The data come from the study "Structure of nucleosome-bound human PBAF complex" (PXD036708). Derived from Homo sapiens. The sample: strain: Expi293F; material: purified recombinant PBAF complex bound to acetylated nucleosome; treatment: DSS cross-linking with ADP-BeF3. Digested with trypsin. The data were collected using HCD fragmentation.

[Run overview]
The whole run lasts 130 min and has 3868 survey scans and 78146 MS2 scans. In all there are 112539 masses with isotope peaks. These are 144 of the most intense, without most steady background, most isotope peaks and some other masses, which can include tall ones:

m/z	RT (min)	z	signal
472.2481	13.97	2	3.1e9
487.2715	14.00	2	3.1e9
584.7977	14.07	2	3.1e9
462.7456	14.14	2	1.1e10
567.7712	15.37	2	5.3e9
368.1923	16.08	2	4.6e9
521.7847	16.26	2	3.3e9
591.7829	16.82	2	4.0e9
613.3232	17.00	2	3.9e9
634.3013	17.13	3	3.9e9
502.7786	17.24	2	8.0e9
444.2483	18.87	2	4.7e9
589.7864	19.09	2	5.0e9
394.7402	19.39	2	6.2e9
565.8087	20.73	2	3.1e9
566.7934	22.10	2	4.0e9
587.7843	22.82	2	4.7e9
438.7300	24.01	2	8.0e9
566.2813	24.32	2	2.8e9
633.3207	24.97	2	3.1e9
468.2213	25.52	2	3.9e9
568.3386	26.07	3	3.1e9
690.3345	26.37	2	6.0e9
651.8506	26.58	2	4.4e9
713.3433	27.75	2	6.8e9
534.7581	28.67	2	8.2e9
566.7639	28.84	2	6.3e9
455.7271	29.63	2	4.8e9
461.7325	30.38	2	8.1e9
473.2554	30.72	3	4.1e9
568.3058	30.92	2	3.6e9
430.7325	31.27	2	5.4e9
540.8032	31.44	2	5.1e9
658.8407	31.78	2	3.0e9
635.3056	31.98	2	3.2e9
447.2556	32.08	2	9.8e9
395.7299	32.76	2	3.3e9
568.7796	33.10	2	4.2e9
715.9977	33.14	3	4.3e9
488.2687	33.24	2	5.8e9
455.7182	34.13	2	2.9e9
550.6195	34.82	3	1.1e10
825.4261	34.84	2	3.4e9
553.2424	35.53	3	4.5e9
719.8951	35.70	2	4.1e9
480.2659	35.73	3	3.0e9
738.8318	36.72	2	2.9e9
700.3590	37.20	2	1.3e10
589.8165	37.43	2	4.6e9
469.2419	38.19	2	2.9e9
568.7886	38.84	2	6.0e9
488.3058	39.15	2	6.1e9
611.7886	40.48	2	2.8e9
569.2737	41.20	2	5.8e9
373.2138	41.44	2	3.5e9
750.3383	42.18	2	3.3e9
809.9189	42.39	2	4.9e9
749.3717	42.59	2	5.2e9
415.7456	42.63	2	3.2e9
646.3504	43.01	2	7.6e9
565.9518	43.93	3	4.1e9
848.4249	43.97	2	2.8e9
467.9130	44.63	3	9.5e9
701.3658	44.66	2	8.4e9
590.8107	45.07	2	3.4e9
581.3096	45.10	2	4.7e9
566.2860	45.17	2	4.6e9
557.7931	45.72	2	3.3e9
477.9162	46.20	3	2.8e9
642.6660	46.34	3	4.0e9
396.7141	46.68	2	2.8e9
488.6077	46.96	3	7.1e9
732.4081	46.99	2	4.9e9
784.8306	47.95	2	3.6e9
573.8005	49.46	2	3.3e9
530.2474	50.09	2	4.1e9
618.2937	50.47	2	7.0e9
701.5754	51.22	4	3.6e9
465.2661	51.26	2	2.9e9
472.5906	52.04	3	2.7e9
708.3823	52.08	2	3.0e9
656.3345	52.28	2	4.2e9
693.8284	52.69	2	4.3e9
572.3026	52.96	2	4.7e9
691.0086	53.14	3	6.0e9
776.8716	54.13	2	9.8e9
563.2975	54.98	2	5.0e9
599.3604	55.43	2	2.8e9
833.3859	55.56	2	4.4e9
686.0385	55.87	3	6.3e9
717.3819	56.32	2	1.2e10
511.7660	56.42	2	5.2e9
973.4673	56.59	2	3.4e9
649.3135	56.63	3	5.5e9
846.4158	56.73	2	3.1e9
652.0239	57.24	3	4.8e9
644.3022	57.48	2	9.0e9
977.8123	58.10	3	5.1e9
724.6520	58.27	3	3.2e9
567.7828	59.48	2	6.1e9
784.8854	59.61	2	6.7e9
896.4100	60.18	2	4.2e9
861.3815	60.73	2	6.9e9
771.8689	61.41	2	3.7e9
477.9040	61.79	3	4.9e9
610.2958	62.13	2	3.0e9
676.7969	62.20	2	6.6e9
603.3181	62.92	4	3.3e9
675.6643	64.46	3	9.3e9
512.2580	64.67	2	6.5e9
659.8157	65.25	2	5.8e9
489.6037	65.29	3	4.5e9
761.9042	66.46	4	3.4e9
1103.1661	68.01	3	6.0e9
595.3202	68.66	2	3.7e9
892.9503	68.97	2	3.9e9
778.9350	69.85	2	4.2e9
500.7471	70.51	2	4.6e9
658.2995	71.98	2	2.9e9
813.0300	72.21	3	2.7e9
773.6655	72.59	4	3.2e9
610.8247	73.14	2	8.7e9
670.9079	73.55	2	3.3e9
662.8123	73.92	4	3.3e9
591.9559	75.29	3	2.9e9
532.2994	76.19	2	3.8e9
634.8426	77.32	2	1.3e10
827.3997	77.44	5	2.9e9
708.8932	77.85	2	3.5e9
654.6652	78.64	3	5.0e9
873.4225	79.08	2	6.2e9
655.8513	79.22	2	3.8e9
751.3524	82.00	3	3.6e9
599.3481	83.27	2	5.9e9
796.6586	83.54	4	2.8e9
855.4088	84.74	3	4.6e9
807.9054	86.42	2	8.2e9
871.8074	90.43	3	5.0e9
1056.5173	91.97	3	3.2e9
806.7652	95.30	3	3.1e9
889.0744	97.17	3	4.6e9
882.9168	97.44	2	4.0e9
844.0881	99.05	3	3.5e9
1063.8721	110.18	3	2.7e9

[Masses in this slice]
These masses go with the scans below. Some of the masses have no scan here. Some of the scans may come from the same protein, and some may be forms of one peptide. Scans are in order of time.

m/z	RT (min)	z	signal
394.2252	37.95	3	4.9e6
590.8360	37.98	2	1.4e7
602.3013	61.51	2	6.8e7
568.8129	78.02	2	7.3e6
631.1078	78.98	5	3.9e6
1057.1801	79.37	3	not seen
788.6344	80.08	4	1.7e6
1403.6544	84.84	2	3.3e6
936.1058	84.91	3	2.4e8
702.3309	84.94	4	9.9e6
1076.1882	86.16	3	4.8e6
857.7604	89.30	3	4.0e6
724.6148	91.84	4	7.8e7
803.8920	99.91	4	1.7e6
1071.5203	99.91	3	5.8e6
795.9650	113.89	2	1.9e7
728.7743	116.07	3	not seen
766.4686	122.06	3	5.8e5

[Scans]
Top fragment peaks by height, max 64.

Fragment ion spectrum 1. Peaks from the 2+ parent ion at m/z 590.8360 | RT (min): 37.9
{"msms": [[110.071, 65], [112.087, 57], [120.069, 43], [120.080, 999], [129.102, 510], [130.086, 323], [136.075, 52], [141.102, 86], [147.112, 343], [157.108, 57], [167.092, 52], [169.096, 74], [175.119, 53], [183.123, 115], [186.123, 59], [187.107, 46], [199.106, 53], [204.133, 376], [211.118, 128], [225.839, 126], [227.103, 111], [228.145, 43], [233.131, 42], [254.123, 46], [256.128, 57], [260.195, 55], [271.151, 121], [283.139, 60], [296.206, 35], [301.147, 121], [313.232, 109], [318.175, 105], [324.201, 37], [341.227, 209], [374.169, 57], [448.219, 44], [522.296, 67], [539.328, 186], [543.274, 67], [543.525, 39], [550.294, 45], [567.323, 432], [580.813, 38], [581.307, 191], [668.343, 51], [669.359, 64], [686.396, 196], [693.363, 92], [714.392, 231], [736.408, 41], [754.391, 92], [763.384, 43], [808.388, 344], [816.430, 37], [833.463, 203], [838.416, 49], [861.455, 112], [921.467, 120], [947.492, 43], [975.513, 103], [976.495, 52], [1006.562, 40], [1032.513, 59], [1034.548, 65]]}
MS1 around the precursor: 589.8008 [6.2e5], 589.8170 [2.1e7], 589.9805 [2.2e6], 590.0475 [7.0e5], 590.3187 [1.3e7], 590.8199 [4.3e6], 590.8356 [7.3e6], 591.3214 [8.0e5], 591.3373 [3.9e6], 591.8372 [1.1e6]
Fragment assignments: [(147.112, "y1"), (260.195, "y2"), (271.151, "b2"), (693.363, "b6"), (808.388, "b7"), (921.467, "b8"), (1034.548, "b9"), (129.102, "y1-18"), (130.086, "y1-17"), (1006.562, "y9-18"), (254.123, "b2-17"), (448.219, "b4-17"), (112.087, "Imm-R-17")]
Ranking:
1) RNPPIDDLIK, near certain, 99%
Source protein: Importin subunit alpha-3 (KPNA4, O00629) (or a close relative)

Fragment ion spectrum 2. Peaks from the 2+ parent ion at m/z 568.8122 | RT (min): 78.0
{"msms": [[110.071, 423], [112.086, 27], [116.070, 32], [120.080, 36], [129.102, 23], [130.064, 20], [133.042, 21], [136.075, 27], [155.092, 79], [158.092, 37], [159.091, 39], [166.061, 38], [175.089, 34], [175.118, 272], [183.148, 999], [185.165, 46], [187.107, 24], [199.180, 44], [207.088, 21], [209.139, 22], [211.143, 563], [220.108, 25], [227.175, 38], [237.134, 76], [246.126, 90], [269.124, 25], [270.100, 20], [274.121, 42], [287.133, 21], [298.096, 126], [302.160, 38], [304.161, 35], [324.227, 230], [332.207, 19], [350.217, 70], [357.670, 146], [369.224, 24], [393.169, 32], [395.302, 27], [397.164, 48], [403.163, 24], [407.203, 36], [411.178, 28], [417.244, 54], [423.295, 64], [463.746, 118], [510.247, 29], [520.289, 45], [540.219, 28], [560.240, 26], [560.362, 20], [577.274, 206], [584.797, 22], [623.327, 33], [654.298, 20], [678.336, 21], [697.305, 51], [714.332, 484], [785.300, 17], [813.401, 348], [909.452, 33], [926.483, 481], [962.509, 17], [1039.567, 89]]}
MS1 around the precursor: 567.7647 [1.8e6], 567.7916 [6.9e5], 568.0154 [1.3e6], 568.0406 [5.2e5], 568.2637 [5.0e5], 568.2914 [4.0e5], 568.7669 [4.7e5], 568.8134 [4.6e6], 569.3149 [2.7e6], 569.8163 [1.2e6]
Fragment assignments: [(175.118, "y1"), (304.161, "y2"), (417.244, "y3"), (577.274, "y4"), (714.332, "y5"), (357.670, "y5^2+"), (813.401, "y6"), (407.203, "y6^2+"), (926.483, "y7"), (463.746, "y7^2+"), (1039.567, "y8"), (520.289, "y8^2+"), (211.143, "b2"), (324.227, "b3"), (423.295, "b4"), (962.509, "b8"), (158.092, "y1-17"), (287.133, "y2-17"), (697.305, "y5-17"), (909.452, "y7-17"), (183.148, "a2"), (395.302, "a4"), (199.180, "int(IL-28)"), (209.139, "int(VH-28)"), (227.175, "int(IL)"), (237.134, "int(VH)"), (246.126, "int(C(+57.02)L-28)"), (270.100, "int(HC(+57.02)-28)"), (274.121, "int(C(+57.02)L)"), (298.096, "int(HC(+57.02))"), (350.217, "int(LVH)"), (397.164, "int(VHC(+57.02))"), (403.163, "int(C(+57.02)LE)"), (411.178, "int(HC(+57.02)L)"), (510.247, "int(LVHC(+57.02))"), (540.219, "int(HC(+57.02)LE)"), (110.071, "Imm-H"), (112.086, "Imm-R-17"), (133.042, "Imm-C(cam)")]
Ranking:
1) PILVHC(+57.02)LER, near certain, 99%
Source protein: Importin subunit alpha-3 (KPNA4, O00629)

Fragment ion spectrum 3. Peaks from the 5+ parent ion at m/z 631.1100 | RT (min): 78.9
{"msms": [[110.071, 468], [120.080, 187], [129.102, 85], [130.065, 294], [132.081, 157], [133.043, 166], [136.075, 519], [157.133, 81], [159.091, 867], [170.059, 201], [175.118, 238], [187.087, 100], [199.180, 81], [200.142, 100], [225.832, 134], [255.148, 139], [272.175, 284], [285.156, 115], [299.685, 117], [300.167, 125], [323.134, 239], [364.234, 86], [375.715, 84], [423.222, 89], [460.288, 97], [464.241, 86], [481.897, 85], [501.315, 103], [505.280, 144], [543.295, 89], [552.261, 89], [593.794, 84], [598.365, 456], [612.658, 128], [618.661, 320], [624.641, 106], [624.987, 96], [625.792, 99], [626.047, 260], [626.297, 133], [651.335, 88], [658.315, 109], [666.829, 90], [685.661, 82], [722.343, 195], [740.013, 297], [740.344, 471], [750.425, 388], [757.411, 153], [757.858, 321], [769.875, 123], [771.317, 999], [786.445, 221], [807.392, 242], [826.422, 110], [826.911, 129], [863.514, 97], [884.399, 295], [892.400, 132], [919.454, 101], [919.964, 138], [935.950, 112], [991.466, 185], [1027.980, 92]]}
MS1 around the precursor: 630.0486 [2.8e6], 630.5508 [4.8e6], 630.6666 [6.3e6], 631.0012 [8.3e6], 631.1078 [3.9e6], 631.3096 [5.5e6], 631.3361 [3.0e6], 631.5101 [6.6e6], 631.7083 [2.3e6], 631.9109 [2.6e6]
Fragment assignments: [(175.118, "y1"), (771.317, "y7"), (884.399, "y8"), (769.875, "y14^2+"), (364.234, "b3"), (464.241, "b8^2+"), (593.794, "b10^2+"), (658.315, "b11^2+"), (722.343, "b12^2+"), (481.897, "b12^3+"), (757.858, "b13^2+"), (807.392, "b14^2+"), (935.950, "b16^2+"), (199.180, "a2"), (285.156, "int(LGN)"), (110.071, "Imm-H"), (133.043, "Imm-C(cam)"), (159.091, "Imm-W")]
Ranking:
1) LLHSPHQNVC(+57.02)EQAVWALGNIIGD(-18.01)GPQC(+57.02)R, long shot, 35%
Source protein: Importin subunit alpha-3 (KPNA4, O00629), if the peptide is right

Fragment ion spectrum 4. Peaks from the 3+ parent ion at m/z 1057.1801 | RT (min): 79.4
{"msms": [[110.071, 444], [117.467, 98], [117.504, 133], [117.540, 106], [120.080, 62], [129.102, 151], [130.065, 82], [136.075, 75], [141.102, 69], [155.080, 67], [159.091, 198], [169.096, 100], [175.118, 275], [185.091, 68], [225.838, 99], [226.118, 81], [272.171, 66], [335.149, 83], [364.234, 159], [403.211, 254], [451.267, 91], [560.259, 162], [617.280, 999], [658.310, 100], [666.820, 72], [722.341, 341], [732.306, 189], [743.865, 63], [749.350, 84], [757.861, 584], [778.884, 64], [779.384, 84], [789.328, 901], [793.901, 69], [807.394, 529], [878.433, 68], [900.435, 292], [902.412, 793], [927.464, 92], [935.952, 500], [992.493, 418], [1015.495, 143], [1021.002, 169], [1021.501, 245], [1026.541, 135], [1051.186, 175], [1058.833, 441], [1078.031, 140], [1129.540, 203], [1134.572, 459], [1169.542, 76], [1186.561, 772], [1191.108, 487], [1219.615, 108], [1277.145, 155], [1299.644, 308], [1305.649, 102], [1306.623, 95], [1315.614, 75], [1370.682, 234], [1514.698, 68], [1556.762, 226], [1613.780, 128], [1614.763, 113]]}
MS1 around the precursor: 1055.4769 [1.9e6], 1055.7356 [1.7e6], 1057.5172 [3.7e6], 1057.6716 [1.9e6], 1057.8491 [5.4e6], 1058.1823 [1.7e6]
Fragment assignments: [(175.118, "y1"), (335.149, "y2"), (560.259, "y4"), (617.280, "y5"), (732.306, "y6"), (789.328, "y7"), (902.412, "y8"), (1015.495, "y9"), (1129.540, "y10"), (1299.644, "y12"), (1370.682, "y13"), (1556.762, "y14"), (778.884, "y14^2+"), (364.234, "b3"), (451.267, "b4"), (1026.541, "b9"), (1315.614, "b11"), (658.310, "b11^2+"), (722.341, "b12^2+"), (1514.698, "b13"), (757.861, "b13^2+"), (1613.780, "b14"), (807.394, "b14^2+"), (900.435, "b15^2+"), (935.952, "b16^2+"), (992.493, "b17^2+"), (1021.002, "b18^2+"), (1078.031, "b19^2+"), (1134.572, "b20^2+"), (1191.108, "b21^2+"), (1219.615, "b22^2+"), (1277.145, "b23^2+"), (1305.649, "b24^2+"), (1169.542, "b10-17"), (749.350, "b13-17^2+"), (1051.186, "p-18^3+"), (155.080, "int(GP)"), (185.091, "int(SP)"), (226.118, "int(PQ)"), (110.071, "Imm-H"), (159.091, "Imm-W"), (779.384, "y14^2+ M+1"), (1021.501, "b18^2+ M+1")]
Ranking:
1) LLHSPHQNVC(+57.02)EQAVWALGNIIGDGPQC(+57.02)R, near certain, 99%
Source protein: Importin subunit alpha-3 (KPNA4, O00629)

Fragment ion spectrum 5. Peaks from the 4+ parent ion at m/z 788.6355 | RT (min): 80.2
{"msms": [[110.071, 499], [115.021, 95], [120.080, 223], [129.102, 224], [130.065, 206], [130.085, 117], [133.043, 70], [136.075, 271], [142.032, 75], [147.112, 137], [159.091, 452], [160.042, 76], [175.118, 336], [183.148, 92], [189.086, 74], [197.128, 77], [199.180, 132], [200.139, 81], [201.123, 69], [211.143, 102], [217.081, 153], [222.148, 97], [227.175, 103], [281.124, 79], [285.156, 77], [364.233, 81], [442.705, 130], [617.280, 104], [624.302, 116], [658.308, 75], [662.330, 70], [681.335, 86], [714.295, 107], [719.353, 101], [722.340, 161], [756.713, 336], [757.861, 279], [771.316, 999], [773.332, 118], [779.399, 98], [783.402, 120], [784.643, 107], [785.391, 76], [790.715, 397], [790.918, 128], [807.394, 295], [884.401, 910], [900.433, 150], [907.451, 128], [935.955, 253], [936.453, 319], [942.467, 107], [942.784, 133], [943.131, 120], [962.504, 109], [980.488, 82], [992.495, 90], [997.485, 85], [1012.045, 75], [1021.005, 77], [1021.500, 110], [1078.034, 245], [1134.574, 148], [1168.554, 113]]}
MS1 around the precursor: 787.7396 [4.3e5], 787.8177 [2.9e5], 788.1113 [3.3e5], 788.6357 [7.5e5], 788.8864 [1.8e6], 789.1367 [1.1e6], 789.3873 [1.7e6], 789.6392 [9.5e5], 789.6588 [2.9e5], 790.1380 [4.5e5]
Against scan 4, this peptide measures about 18.01 Da lighter. Recurring here: that scan's b15^2+, b16^2+, b17^2+, b18^2+, b19^2+, b20^2+, y1 and y5. Shifted by that mass: that scan's y6 to 714.295, y7 to 771.316, y8 to 884.401, y9 to 997.485.
Fragment assignments: [(175.118, "y1"), (617.280, "y5"), (714.295, "y6"), (771.316, "y7"), (884.401, "y8"), (442.705, "y8^2+"), (997.485, "y9"), (1168.554, "y11"), (227.175, "b2"), (364.233, "b3"), (658.308, "b11^2+"), (722.340, "b12^2+"), (757.861, "b13^2+"), (807.394, "b14^2+"), (900.433, "b15^2+"), (935.955, "b16^2+"), (624.302, "b16^3+"), (992.495, "b17^2+"), (1021.005, "b18^2+"), (1078.034, "b19^2+"), (1134.574, "b20^2+"), (756.713, "b20^3+"), (199.180, "a2"), (285.156, "int(LGN)"), (110.071, "Imm-H"), (133.043, "Imm-C(cam)"), (159.091, "Imm-W"), (936.453, "b16^2+ M+1"), (1021.500, "b18^2+ M+1")]
Ranking:
1) LLHSPHQNVC(+57.02)EQAVWALGNIIGD(-18.01)GPQC(+57.02)R, very likely, 90%
Source protein: Importin subunit alpha-3 (KPNA4, O00629)

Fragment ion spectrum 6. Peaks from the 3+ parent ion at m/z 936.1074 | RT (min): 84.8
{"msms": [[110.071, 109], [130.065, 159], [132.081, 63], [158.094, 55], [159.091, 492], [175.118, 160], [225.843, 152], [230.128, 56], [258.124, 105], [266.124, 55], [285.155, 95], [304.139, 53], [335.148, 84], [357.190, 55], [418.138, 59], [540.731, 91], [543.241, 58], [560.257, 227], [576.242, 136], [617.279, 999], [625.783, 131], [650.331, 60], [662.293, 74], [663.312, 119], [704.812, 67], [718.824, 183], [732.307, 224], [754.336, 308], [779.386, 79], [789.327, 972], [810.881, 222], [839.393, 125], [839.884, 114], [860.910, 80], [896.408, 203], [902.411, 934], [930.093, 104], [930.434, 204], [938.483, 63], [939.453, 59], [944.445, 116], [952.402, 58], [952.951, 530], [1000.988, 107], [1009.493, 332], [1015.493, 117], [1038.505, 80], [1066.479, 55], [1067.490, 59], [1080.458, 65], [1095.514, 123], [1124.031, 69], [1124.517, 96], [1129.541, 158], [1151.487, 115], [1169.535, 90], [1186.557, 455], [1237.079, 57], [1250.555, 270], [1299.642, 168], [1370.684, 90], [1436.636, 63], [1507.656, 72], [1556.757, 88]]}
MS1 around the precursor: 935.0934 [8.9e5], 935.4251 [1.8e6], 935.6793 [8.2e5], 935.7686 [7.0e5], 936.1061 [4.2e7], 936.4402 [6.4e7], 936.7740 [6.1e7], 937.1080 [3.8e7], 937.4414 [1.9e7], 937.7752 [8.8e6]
Against scan 4, this peptide measures about 363.22 Da lighter. Recurring here: that scan's y6, y7, y8, y9, y10, y12, y13 and y14. Shifted by that mass, divided by the ion's charge: scan 4's b9 to 663.312 (b6 here), b11 to 952.402 (b8 here), b12^2+ to 540.731 (b9^2+ here), b13 to 1151.487 (b10 here), b13^2+ to 576.242 (b10^2+ here).
Fragment assignments: [(175.118, "y1"), (335.148, "y2"), (560.257, "y4"), (617.279, "y5"), (732.307, "y6"), (789.327, "y7"), (902.411, "y8"), (1015.493, "y9"), (1129.541, "y10"), (1186.557, "y11"), (1299.642, "y12"), (650.331, "y12^2+"), (1370.684, "y13"), (1556.757, "y14"), (663.312, "b6"), (952.402, "b8"), (1080.458, "b9"), (540.731, "b9^2+"), (1151.487, "b10"), (576.242, "b10^2+"), (1250.555, "b11"), (625.783, "b11^2+"), (1436.636, "b12"), (718.824, "b12^2+"), (1507.656, "b13"), (754.336, "b13^2+"), (810.881, "b14^2+"), (839.393, "b15^2+"), (896.408, "b16^2+"), (952.951, "b17^2+"), (1009.493, "b18^2+"), (1095.514, "b20^2+"), (1124.031, "b21^2+"), (158.094, "y1-17"), (543.241, "y4-17"), (1169.535, "y11-17"), (304.139, "b3-18"), (944.445, "b17-17^2+"), (1000.988, "b18-17^2+"), (930.093, "p-18^3+"), (930.434, "p-17^3+"), (230.128, "int(WA-28)"), (258.124, "int(WA)"), (266.124, "int(HQ)"), (285.155, "int(LGN)"), (357.190, "int(AVW)"), (418.138, "int(C(+57.02)EQ)"), (110.071, "Imm-H"), (159.091, "Imm-W")]
Ranking:
1) SPHQNVC(+57.02)EQAVWALGNIIGDGPQC(+57.02)R, very likely, 95%
Source protein: Importin subunit alpha-3 (KPNA4, O00629) (or a close relative)

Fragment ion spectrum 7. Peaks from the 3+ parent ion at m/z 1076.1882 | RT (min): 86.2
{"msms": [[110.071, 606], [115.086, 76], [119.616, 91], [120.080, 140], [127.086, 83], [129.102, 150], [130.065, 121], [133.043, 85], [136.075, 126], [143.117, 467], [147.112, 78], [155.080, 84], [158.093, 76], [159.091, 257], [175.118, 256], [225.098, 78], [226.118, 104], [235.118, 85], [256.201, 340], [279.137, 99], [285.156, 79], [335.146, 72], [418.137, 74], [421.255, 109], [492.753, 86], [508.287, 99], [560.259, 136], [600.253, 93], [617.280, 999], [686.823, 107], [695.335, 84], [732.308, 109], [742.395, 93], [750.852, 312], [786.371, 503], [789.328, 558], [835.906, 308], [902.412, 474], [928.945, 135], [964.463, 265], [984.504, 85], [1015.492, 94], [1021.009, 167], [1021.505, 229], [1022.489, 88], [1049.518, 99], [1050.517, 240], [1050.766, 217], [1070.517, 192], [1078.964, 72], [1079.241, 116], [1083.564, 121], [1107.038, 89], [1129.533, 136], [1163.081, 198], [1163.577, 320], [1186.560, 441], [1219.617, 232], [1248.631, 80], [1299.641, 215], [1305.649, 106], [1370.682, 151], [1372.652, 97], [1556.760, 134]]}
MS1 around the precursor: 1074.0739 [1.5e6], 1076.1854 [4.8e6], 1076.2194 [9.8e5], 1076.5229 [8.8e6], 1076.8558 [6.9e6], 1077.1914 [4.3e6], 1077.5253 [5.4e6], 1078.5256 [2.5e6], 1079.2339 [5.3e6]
Fragment assignments: [(175.118, "y1"), (335.146, "y2"), (560.259, "y4"), (617.280, "y5"), (732.308, "y6"), (789.328, "y7"), (902.412, "y8"), (1015.492, "y9"), (1129.533, "y10"), (1186.560, "y11"), (1299.641, "y12"), (1370.682, "y13"), (1556.760, "y14"), (421.255, "b3"), (508.287, "b4"), (742.395, "b6"), (984.504, "b8"), (492.753, "b8^2+"), (1083.564, "b9"), (686.823, "b11^2+"), (750.852, "b12^2+"), (786.371, "b13^2+"), (835.906, "b14^2+"), (928.945, "b15^2+"), (964.463, "b16^2+"), (1021.009, "b17^2+"), (1049.518, "b18^2+"), (1163.081, "b20^2+"), (1219.617, "b21^2+"), (1305.649, "b23^2+"), (158.093, "y1-17"), (600.253, "y5-17"), (1070.517, "p-17^3+"), (127.086, "int(GP-28)"), (155.080, "int(GP)"), (226.118, "int(PQ)"), (235.118, "int(PH)"), (285.156, "int(LGN)"), (418.137, "int(C(+57.02)EQ)"), (110.071, "Imm-H"), (133.043, "Imm-C(cam)"), (159.091, "Imm-W"), (1021.505, "b17^2+ M+1"), (1163.577, "b20^2+ M+1")]
Ranking:
1) LLH(+57.02)SPHQNVC(+57.02)EQAVWALGNIIGDGPQC(+57.02)R, toss-up, 40%
2) (+57.02)-LLHSPHQNVC(+57.02)EQAVWALGNIIGDGPQC(+57.02)R, long shot, 30%
Localization is not certain.
Source protein: Importin subunit alpha-3 (KPNA4, O00629), if the peptide is right

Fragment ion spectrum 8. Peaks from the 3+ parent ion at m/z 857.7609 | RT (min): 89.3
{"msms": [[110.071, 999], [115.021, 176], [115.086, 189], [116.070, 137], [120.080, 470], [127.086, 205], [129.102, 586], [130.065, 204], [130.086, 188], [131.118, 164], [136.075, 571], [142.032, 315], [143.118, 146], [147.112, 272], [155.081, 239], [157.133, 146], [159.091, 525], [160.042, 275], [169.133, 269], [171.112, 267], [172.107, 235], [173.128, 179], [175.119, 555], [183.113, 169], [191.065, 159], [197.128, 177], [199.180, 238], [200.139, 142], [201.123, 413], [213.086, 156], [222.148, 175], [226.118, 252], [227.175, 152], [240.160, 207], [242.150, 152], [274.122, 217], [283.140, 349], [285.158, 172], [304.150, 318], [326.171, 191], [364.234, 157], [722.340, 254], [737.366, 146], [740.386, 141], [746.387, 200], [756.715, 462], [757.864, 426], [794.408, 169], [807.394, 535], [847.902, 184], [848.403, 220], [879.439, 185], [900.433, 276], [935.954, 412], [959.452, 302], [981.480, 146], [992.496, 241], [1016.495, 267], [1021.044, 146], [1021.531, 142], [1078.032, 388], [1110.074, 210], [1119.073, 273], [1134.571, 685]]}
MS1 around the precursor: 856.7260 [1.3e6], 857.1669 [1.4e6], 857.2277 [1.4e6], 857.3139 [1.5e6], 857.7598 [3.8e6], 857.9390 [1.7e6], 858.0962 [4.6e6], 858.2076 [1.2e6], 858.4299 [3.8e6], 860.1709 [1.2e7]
Against scan 4, the neutral mass is about 598.26 Da lighter. Recurring here: scan 4's b12^2+, b13^2+, b14^2+, b15^2+, b16^2+, b17^2+, b19^2+ and b20^2+. Shifted by that mass: that scan's y7 to 191.065 (y2 here), y8 to 304.150 (y3 here).
Fragment assignments: [(191.065, "y2"), (304.150, "y3"), (227.175, "b2"), (364.234, "b3"), (722.340, "b12^2+"), (757.864, "b13^2+"), (807.394, "b14^2+"), (900.433, "b15^2+"), (935.954, "b16^2+"), (992.496, "b17^2+"), (1078.032, "b19^2+"), (1134.571, "b20^2+"), (199.180, "a2"), (242.150, "int(ALG)"), (285.158, "int(LGN)"), (110.071, "Imm-H"), (159.091, "Imm-W")]
Ranking:
1) LLHSPHQNVC(+57.02)EQAVWALGNIIGD, near certain, 99%
Source protein: Importin subunit alpha-3 (KPNA4, O00629)

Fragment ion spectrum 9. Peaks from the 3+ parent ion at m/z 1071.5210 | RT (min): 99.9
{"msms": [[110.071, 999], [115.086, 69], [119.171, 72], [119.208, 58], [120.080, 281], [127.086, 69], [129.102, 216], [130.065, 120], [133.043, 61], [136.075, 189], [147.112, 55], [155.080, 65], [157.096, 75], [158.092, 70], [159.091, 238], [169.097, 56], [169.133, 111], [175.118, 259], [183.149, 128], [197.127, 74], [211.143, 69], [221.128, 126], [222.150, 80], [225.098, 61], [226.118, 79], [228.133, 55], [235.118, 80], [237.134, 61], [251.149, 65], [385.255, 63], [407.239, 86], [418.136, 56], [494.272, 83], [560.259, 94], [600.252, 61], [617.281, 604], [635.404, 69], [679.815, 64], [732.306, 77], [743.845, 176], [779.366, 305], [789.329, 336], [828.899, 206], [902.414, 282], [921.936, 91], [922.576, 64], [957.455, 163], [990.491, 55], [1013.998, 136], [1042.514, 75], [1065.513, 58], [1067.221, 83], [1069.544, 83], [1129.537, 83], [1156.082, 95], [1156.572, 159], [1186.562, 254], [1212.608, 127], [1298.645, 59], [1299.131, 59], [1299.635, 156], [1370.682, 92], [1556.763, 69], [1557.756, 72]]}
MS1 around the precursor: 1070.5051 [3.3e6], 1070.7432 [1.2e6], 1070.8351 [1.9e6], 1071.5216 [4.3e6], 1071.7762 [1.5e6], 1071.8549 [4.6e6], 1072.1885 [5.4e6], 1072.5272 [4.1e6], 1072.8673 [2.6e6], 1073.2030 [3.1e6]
Against scan 4, this peptide measures about 43.02 Da heavier. The peaks in common include that scan's y5, y6, y7, y8, y10, y12, y13 and y14. Shifted by that mass, divided by the ion's charge: that scan's b9 to 1069.544, b11^2+ to 679.815, b12^2+ to 743.845, b13^2+ to 779.366, b14^2+ to 828.899.
Fragment assignments: [(175.118, "y1"), (560.259, "y4"), (617.281, "y5"), (732.306, "y6"), (789.329, "y7"), (902.414, "y8"), (1129.537, "y10"), (1186.562, "y11"), (1299.635, "y12"), (1370.682, "y13"), (1556.763, "y14"), (157.096, "b1"), (407.239, "b3"), (494.272, "b4"), (1069.544, "b9"), (679.815, "b11^2+"), (743.845, "b12^2+"), (779.366, "b13^2+"), (828.899, "b14^2+"), (921.936, "b15^2+"), (957.455, "b16^2+"), (1013.998, "b17^2+"), (1042.514, "b18^2+"), (1156.082, "b20^2+"), (1212.608, "b21^2+"), (1298.645, "b23^2+"), (158.092, "y1-17"), (600.252, "y5-17"), (129.102, "a1"), (1065.513, "p-18^3+"), (127.086, "int(GP-28)"), (155.080, "int(GP)"), (225.098, "int(HS)"), (226.118, "int(PQ)"), (228.133, "int(NI)"), (235.118, "int(PH)"), (251.149, "int(LH)"), (418.136, "int(C(+57.02)EQ)"), (110.071, "Imm-H"), (133.043, "Imm-C(cam)"), (159.091, "Imm-W"), (1557.756, "y14 M+1")]
Ranking:
1) (+43.01)-LLHSPHQNVC(+57.02)EQAVWALGNIIGDGPQC(+57.02)R, very likely, 85%
Source protein: Importin subunit alpha-3 (KPNA4, O00629)

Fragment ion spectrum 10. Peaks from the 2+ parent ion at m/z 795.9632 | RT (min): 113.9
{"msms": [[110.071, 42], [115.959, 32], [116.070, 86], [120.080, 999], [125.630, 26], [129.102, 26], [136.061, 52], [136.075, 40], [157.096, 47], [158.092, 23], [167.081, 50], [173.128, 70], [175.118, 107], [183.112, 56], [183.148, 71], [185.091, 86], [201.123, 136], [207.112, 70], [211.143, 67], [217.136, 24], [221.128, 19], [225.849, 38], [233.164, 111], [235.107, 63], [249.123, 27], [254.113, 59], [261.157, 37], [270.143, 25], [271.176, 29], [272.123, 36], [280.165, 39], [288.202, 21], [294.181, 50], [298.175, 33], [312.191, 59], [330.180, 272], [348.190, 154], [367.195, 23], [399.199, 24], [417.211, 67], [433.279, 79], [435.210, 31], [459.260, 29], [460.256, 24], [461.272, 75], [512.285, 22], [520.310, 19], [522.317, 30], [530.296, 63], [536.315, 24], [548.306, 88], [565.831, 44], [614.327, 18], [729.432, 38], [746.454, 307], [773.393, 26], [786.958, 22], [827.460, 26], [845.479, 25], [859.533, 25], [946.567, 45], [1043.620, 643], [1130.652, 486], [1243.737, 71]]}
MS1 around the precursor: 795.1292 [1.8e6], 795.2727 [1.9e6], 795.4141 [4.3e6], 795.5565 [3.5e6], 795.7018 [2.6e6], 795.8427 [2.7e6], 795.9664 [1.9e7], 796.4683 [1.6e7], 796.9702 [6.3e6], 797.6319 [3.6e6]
Fragment assignments: [(175.118, "y1"), (288.202, "y2"), (536.315, "y4"), (746.454, "y6"), (859.533, "y7"), (946.567, "y8"), (1043.620, "y9"), (522.317, "y9^2+"), (1130.652, "y10"), (565.831, "y10^2+"), (1243.737, "y11"), (201.123, "b2"), (348.190, "b3"), (461.272, "b4"), (548.306, "b5"), (845.479, "b8"), (158.092, "y1-17"), (271.176, "y2-17"), (729.432, "y6-17"), (183.112, "b2-18"), (330.180, "b3-18"), (530.296, "b5-18"), (827.460, "b8-18"), (173.128, "a2"), (433.279, "a4"), (520.310, "a5"), (786.958, "p-18^2+"), (157.096, "int(SP-28)"), (167.081, "int(SP-18)"), (183.148, "int(IP-28)"), (185.091, "int(SP)"), (207.112, "int(SF-28)"), (211.143, "int(IP)"), (221.128, "int(TF-28)"), (233.164, "int(FI-28)"), (235.107, "int(SF)"), (249.123, "int(TF)"), (254.113, "int(SPS-18)"), (261.157, "int(FI)"), (272.123, "int(SPS)"), (280.165, "int(ISP-18)"), (294.181, "int(PIT-18)"), (298.175, "int(ISP)"), (312.191, "int(PIT)"), (459.260, "int(PITF)"), (120.080, "Imm-F")]
Ranking:
1) LSFISPSIPITFLR, near certain, 99%
Source protein: Importin subunit alpha-3 (KPNA4, O00629) (or a close relative)

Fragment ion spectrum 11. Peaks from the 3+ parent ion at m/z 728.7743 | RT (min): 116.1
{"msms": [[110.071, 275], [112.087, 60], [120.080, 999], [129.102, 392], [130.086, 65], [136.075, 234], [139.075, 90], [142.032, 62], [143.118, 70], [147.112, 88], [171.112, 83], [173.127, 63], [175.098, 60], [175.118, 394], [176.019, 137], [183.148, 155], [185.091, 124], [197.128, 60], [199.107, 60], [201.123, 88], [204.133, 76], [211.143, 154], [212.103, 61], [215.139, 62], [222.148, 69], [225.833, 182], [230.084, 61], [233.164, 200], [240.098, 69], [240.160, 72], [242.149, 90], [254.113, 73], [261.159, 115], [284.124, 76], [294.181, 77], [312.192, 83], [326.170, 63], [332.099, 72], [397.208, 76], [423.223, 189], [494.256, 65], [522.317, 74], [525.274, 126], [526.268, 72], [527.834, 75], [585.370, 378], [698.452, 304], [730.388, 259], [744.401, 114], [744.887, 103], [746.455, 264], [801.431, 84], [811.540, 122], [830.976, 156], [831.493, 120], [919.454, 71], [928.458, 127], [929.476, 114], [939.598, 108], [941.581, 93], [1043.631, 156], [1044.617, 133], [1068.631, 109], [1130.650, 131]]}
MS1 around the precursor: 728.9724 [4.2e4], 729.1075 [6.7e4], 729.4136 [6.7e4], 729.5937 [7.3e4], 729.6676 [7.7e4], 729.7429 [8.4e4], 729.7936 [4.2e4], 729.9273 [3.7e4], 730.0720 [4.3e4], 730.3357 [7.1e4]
Compared with scan 10, this peptide measures about 593.39 Da heavier. Shared peaks include that scan's y1, y6, y9, y9^2+ and y10. Moved by the same mass: scan 10's b3 to 941.581 (b9 here).
Fragment assignments: [(175.118, "y1"), (746.455, "y6"), (1043.631, "y9"), (522.317, "y9^2+"), (1130.650, "y10"), (941.581, "b9"), (527.834, "b10^2+"), (129.102, "a2"), (294.181, "int(PIT-18)"), (312.192, "int(PIT)"), (112.087, "Imm-R-17"), (120.080, "Imm-F")]
Ranking:
1) GVVKPLLSFISPSIPITFLR, toss-up, 60%
Source protein: Importin subunit alpha-3 (KPNA4, O00629) (or a close relative), if the peptide is right

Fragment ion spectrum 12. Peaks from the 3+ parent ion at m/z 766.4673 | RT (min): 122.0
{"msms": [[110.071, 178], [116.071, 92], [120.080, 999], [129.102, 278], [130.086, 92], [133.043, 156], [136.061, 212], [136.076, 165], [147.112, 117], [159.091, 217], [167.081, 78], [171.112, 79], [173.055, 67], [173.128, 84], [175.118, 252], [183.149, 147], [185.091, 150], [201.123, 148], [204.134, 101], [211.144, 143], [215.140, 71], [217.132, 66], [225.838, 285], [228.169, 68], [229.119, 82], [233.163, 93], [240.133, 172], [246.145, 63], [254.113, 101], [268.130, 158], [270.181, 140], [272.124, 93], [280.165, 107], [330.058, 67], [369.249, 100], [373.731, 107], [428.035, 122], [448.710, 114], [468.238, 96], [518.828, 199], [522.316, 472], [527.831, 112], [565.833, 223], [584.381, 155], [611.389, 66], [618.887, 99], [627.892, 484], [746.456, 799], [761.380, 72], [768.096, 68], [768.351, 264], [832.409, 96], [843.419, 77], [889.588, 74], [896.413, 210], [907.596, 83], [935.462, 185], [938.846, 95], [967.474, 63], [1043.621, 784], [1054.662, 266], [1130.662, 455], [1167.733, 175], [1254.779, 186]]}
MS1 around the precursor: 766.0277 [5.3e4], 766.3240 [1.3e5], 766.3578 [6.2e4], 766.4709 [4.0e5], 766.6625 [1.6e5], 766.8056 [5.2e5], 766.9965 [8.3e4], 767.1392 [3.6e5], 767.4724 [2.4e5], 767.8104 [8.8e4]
Against scan 10, the neutral mass is about 706.47 Da heavier. Shared peaks include that scan's y1, y6, y9, y9^2+, y10 and y10^2+. Shifted by that mass: scan 10's b2 to 907.596 (b9 here), b3 to 1054.662 (b10 here), b4 to 1167.733 (b11 here), b5 to 1254.779 (b12 here).
Fragment assignments: [(175.118, "y1"), (746.456, "y6"), (373.731, "y6^2+"), (1043.621, "y9"), (522.316, "y9^2+"), (1130.662, "y10"), (565.833, "y10^2+"), (171.112, "b2"), (270.181, "b3"), (369.249, "b4"), (907.596, "b9"), (1054.662, "b10"), (527.831, "b10^2+"), (1167.733, "b11"), (584.381, "b11^2+"), (1254.779, "b12"), (627.892, "b12^2+"), (889.588, "b9-18"), (518.828, "b10-18^2+"), (618.887, "b12-18^2+"), (167.081, "int(SP-18)"), (173.128, "int(LS-28)"), (183.149, "int(PL-28)"), (185.091, "int(SP)"), (201.123, "int(LS)"), (211.144, "int(PL)"), (215.140, "int(IT)"), (228.169, "int(VK)"), (254.113, "int(SPS-18)"), (272.124, "int(SPS)"), (120.080, "Imm-F")]
Ranking:
1) LGVVKPLLSFISPSIPITFLR, very likely, 90%
Source protein: Importin subunit alpha-3 (KPNA4, O00629) (or a close relative)

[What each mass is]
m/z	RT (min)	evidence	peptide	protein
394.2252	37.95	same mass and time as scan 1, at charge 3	RNPPIDDLIK	KPNA4 (or a close relative)
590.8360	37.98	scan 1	RNPPIDDLIK	KPNA4 (or a close relative)
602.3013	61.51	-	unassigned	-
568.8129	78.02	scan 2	PILVHC(+57.02)LER	KPNA4
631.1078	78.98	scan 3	LLHSPHQNVC(+57.02)EQAVWALGNIIGD(-18.01)GPQC(+57.02)R (only a guess)	KPNA4, if the peptide is right
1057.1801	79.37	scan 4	LLHSPHQNVC(+57.02)EQAVWALGNIIGDGPQC(+57.02)R	KPNA4
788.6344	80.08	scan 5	LLHSPHQNVC(+57.02)EQAVWALGNIIGD(-18.01)GPQC(+57.02)R	KPNA4
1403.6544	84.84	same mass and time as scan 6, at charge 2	SPHQNVC(+57.02)EQAVWALGNIIGDGPQC(+57.02)R	KPNA4 (or a close relative)
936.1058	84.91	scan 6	SPHQNVC(+57.02)EQAVWALGNIIGDGPQC(+57.02)R	KPNA4 (or a close relative)
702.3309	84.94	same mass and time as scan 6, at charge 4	SPHQNVC(+57.02)EQAVWALGNIIGDGPQC(+57.02)R	KPNA4 (or a close relative)
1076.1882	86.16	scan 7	LLH(+57.02)SPHQNVC(+57.02)EQAVWALGNIIGDGPQC(+57.02)R (only a guess)	KPNA4, if the peptide is right
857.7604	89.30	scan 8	LLHSPHQNVC(+57.02)EQAVWALGNIIGD	KPNA4
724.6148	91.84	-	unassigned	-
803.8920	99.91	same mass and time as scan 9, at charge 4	(+43.01)-LLHSPHQNVC(+57.02)EQAVWALGNIIGDGPQC(+57.02)R	KPNA4
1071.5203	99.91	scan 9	(+43.01)-LLHSPHQNVC(+57.02)EQAVWALGNIIGDGPQC(+57.02)R	KPNA4
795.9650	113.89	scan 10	LSFISPSIPITFLR	KPNA4 (or a close relative)
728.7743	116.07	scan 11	GVVKPLLSFISPSIPITFLR (uncertain)	KPNA4 (or a close relative), if the peptide is right
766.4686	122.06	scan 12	LGVVKPLLSFISPSIPITFLR	KPNA4 (or a close relative)

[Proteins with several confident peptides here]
- Scans 1, 2, 4, 5, 6, 8, 9, 10 and 12: 7 peptides of Importin subunit alpha-3 (KPNA4, O00629). These scans cover residues 103-112, 117-125, 165-192 and 198-218 of its 521 residues. 4 of the peptides could also come from a close relative. Scans 3, 7 and 11 may belong here too.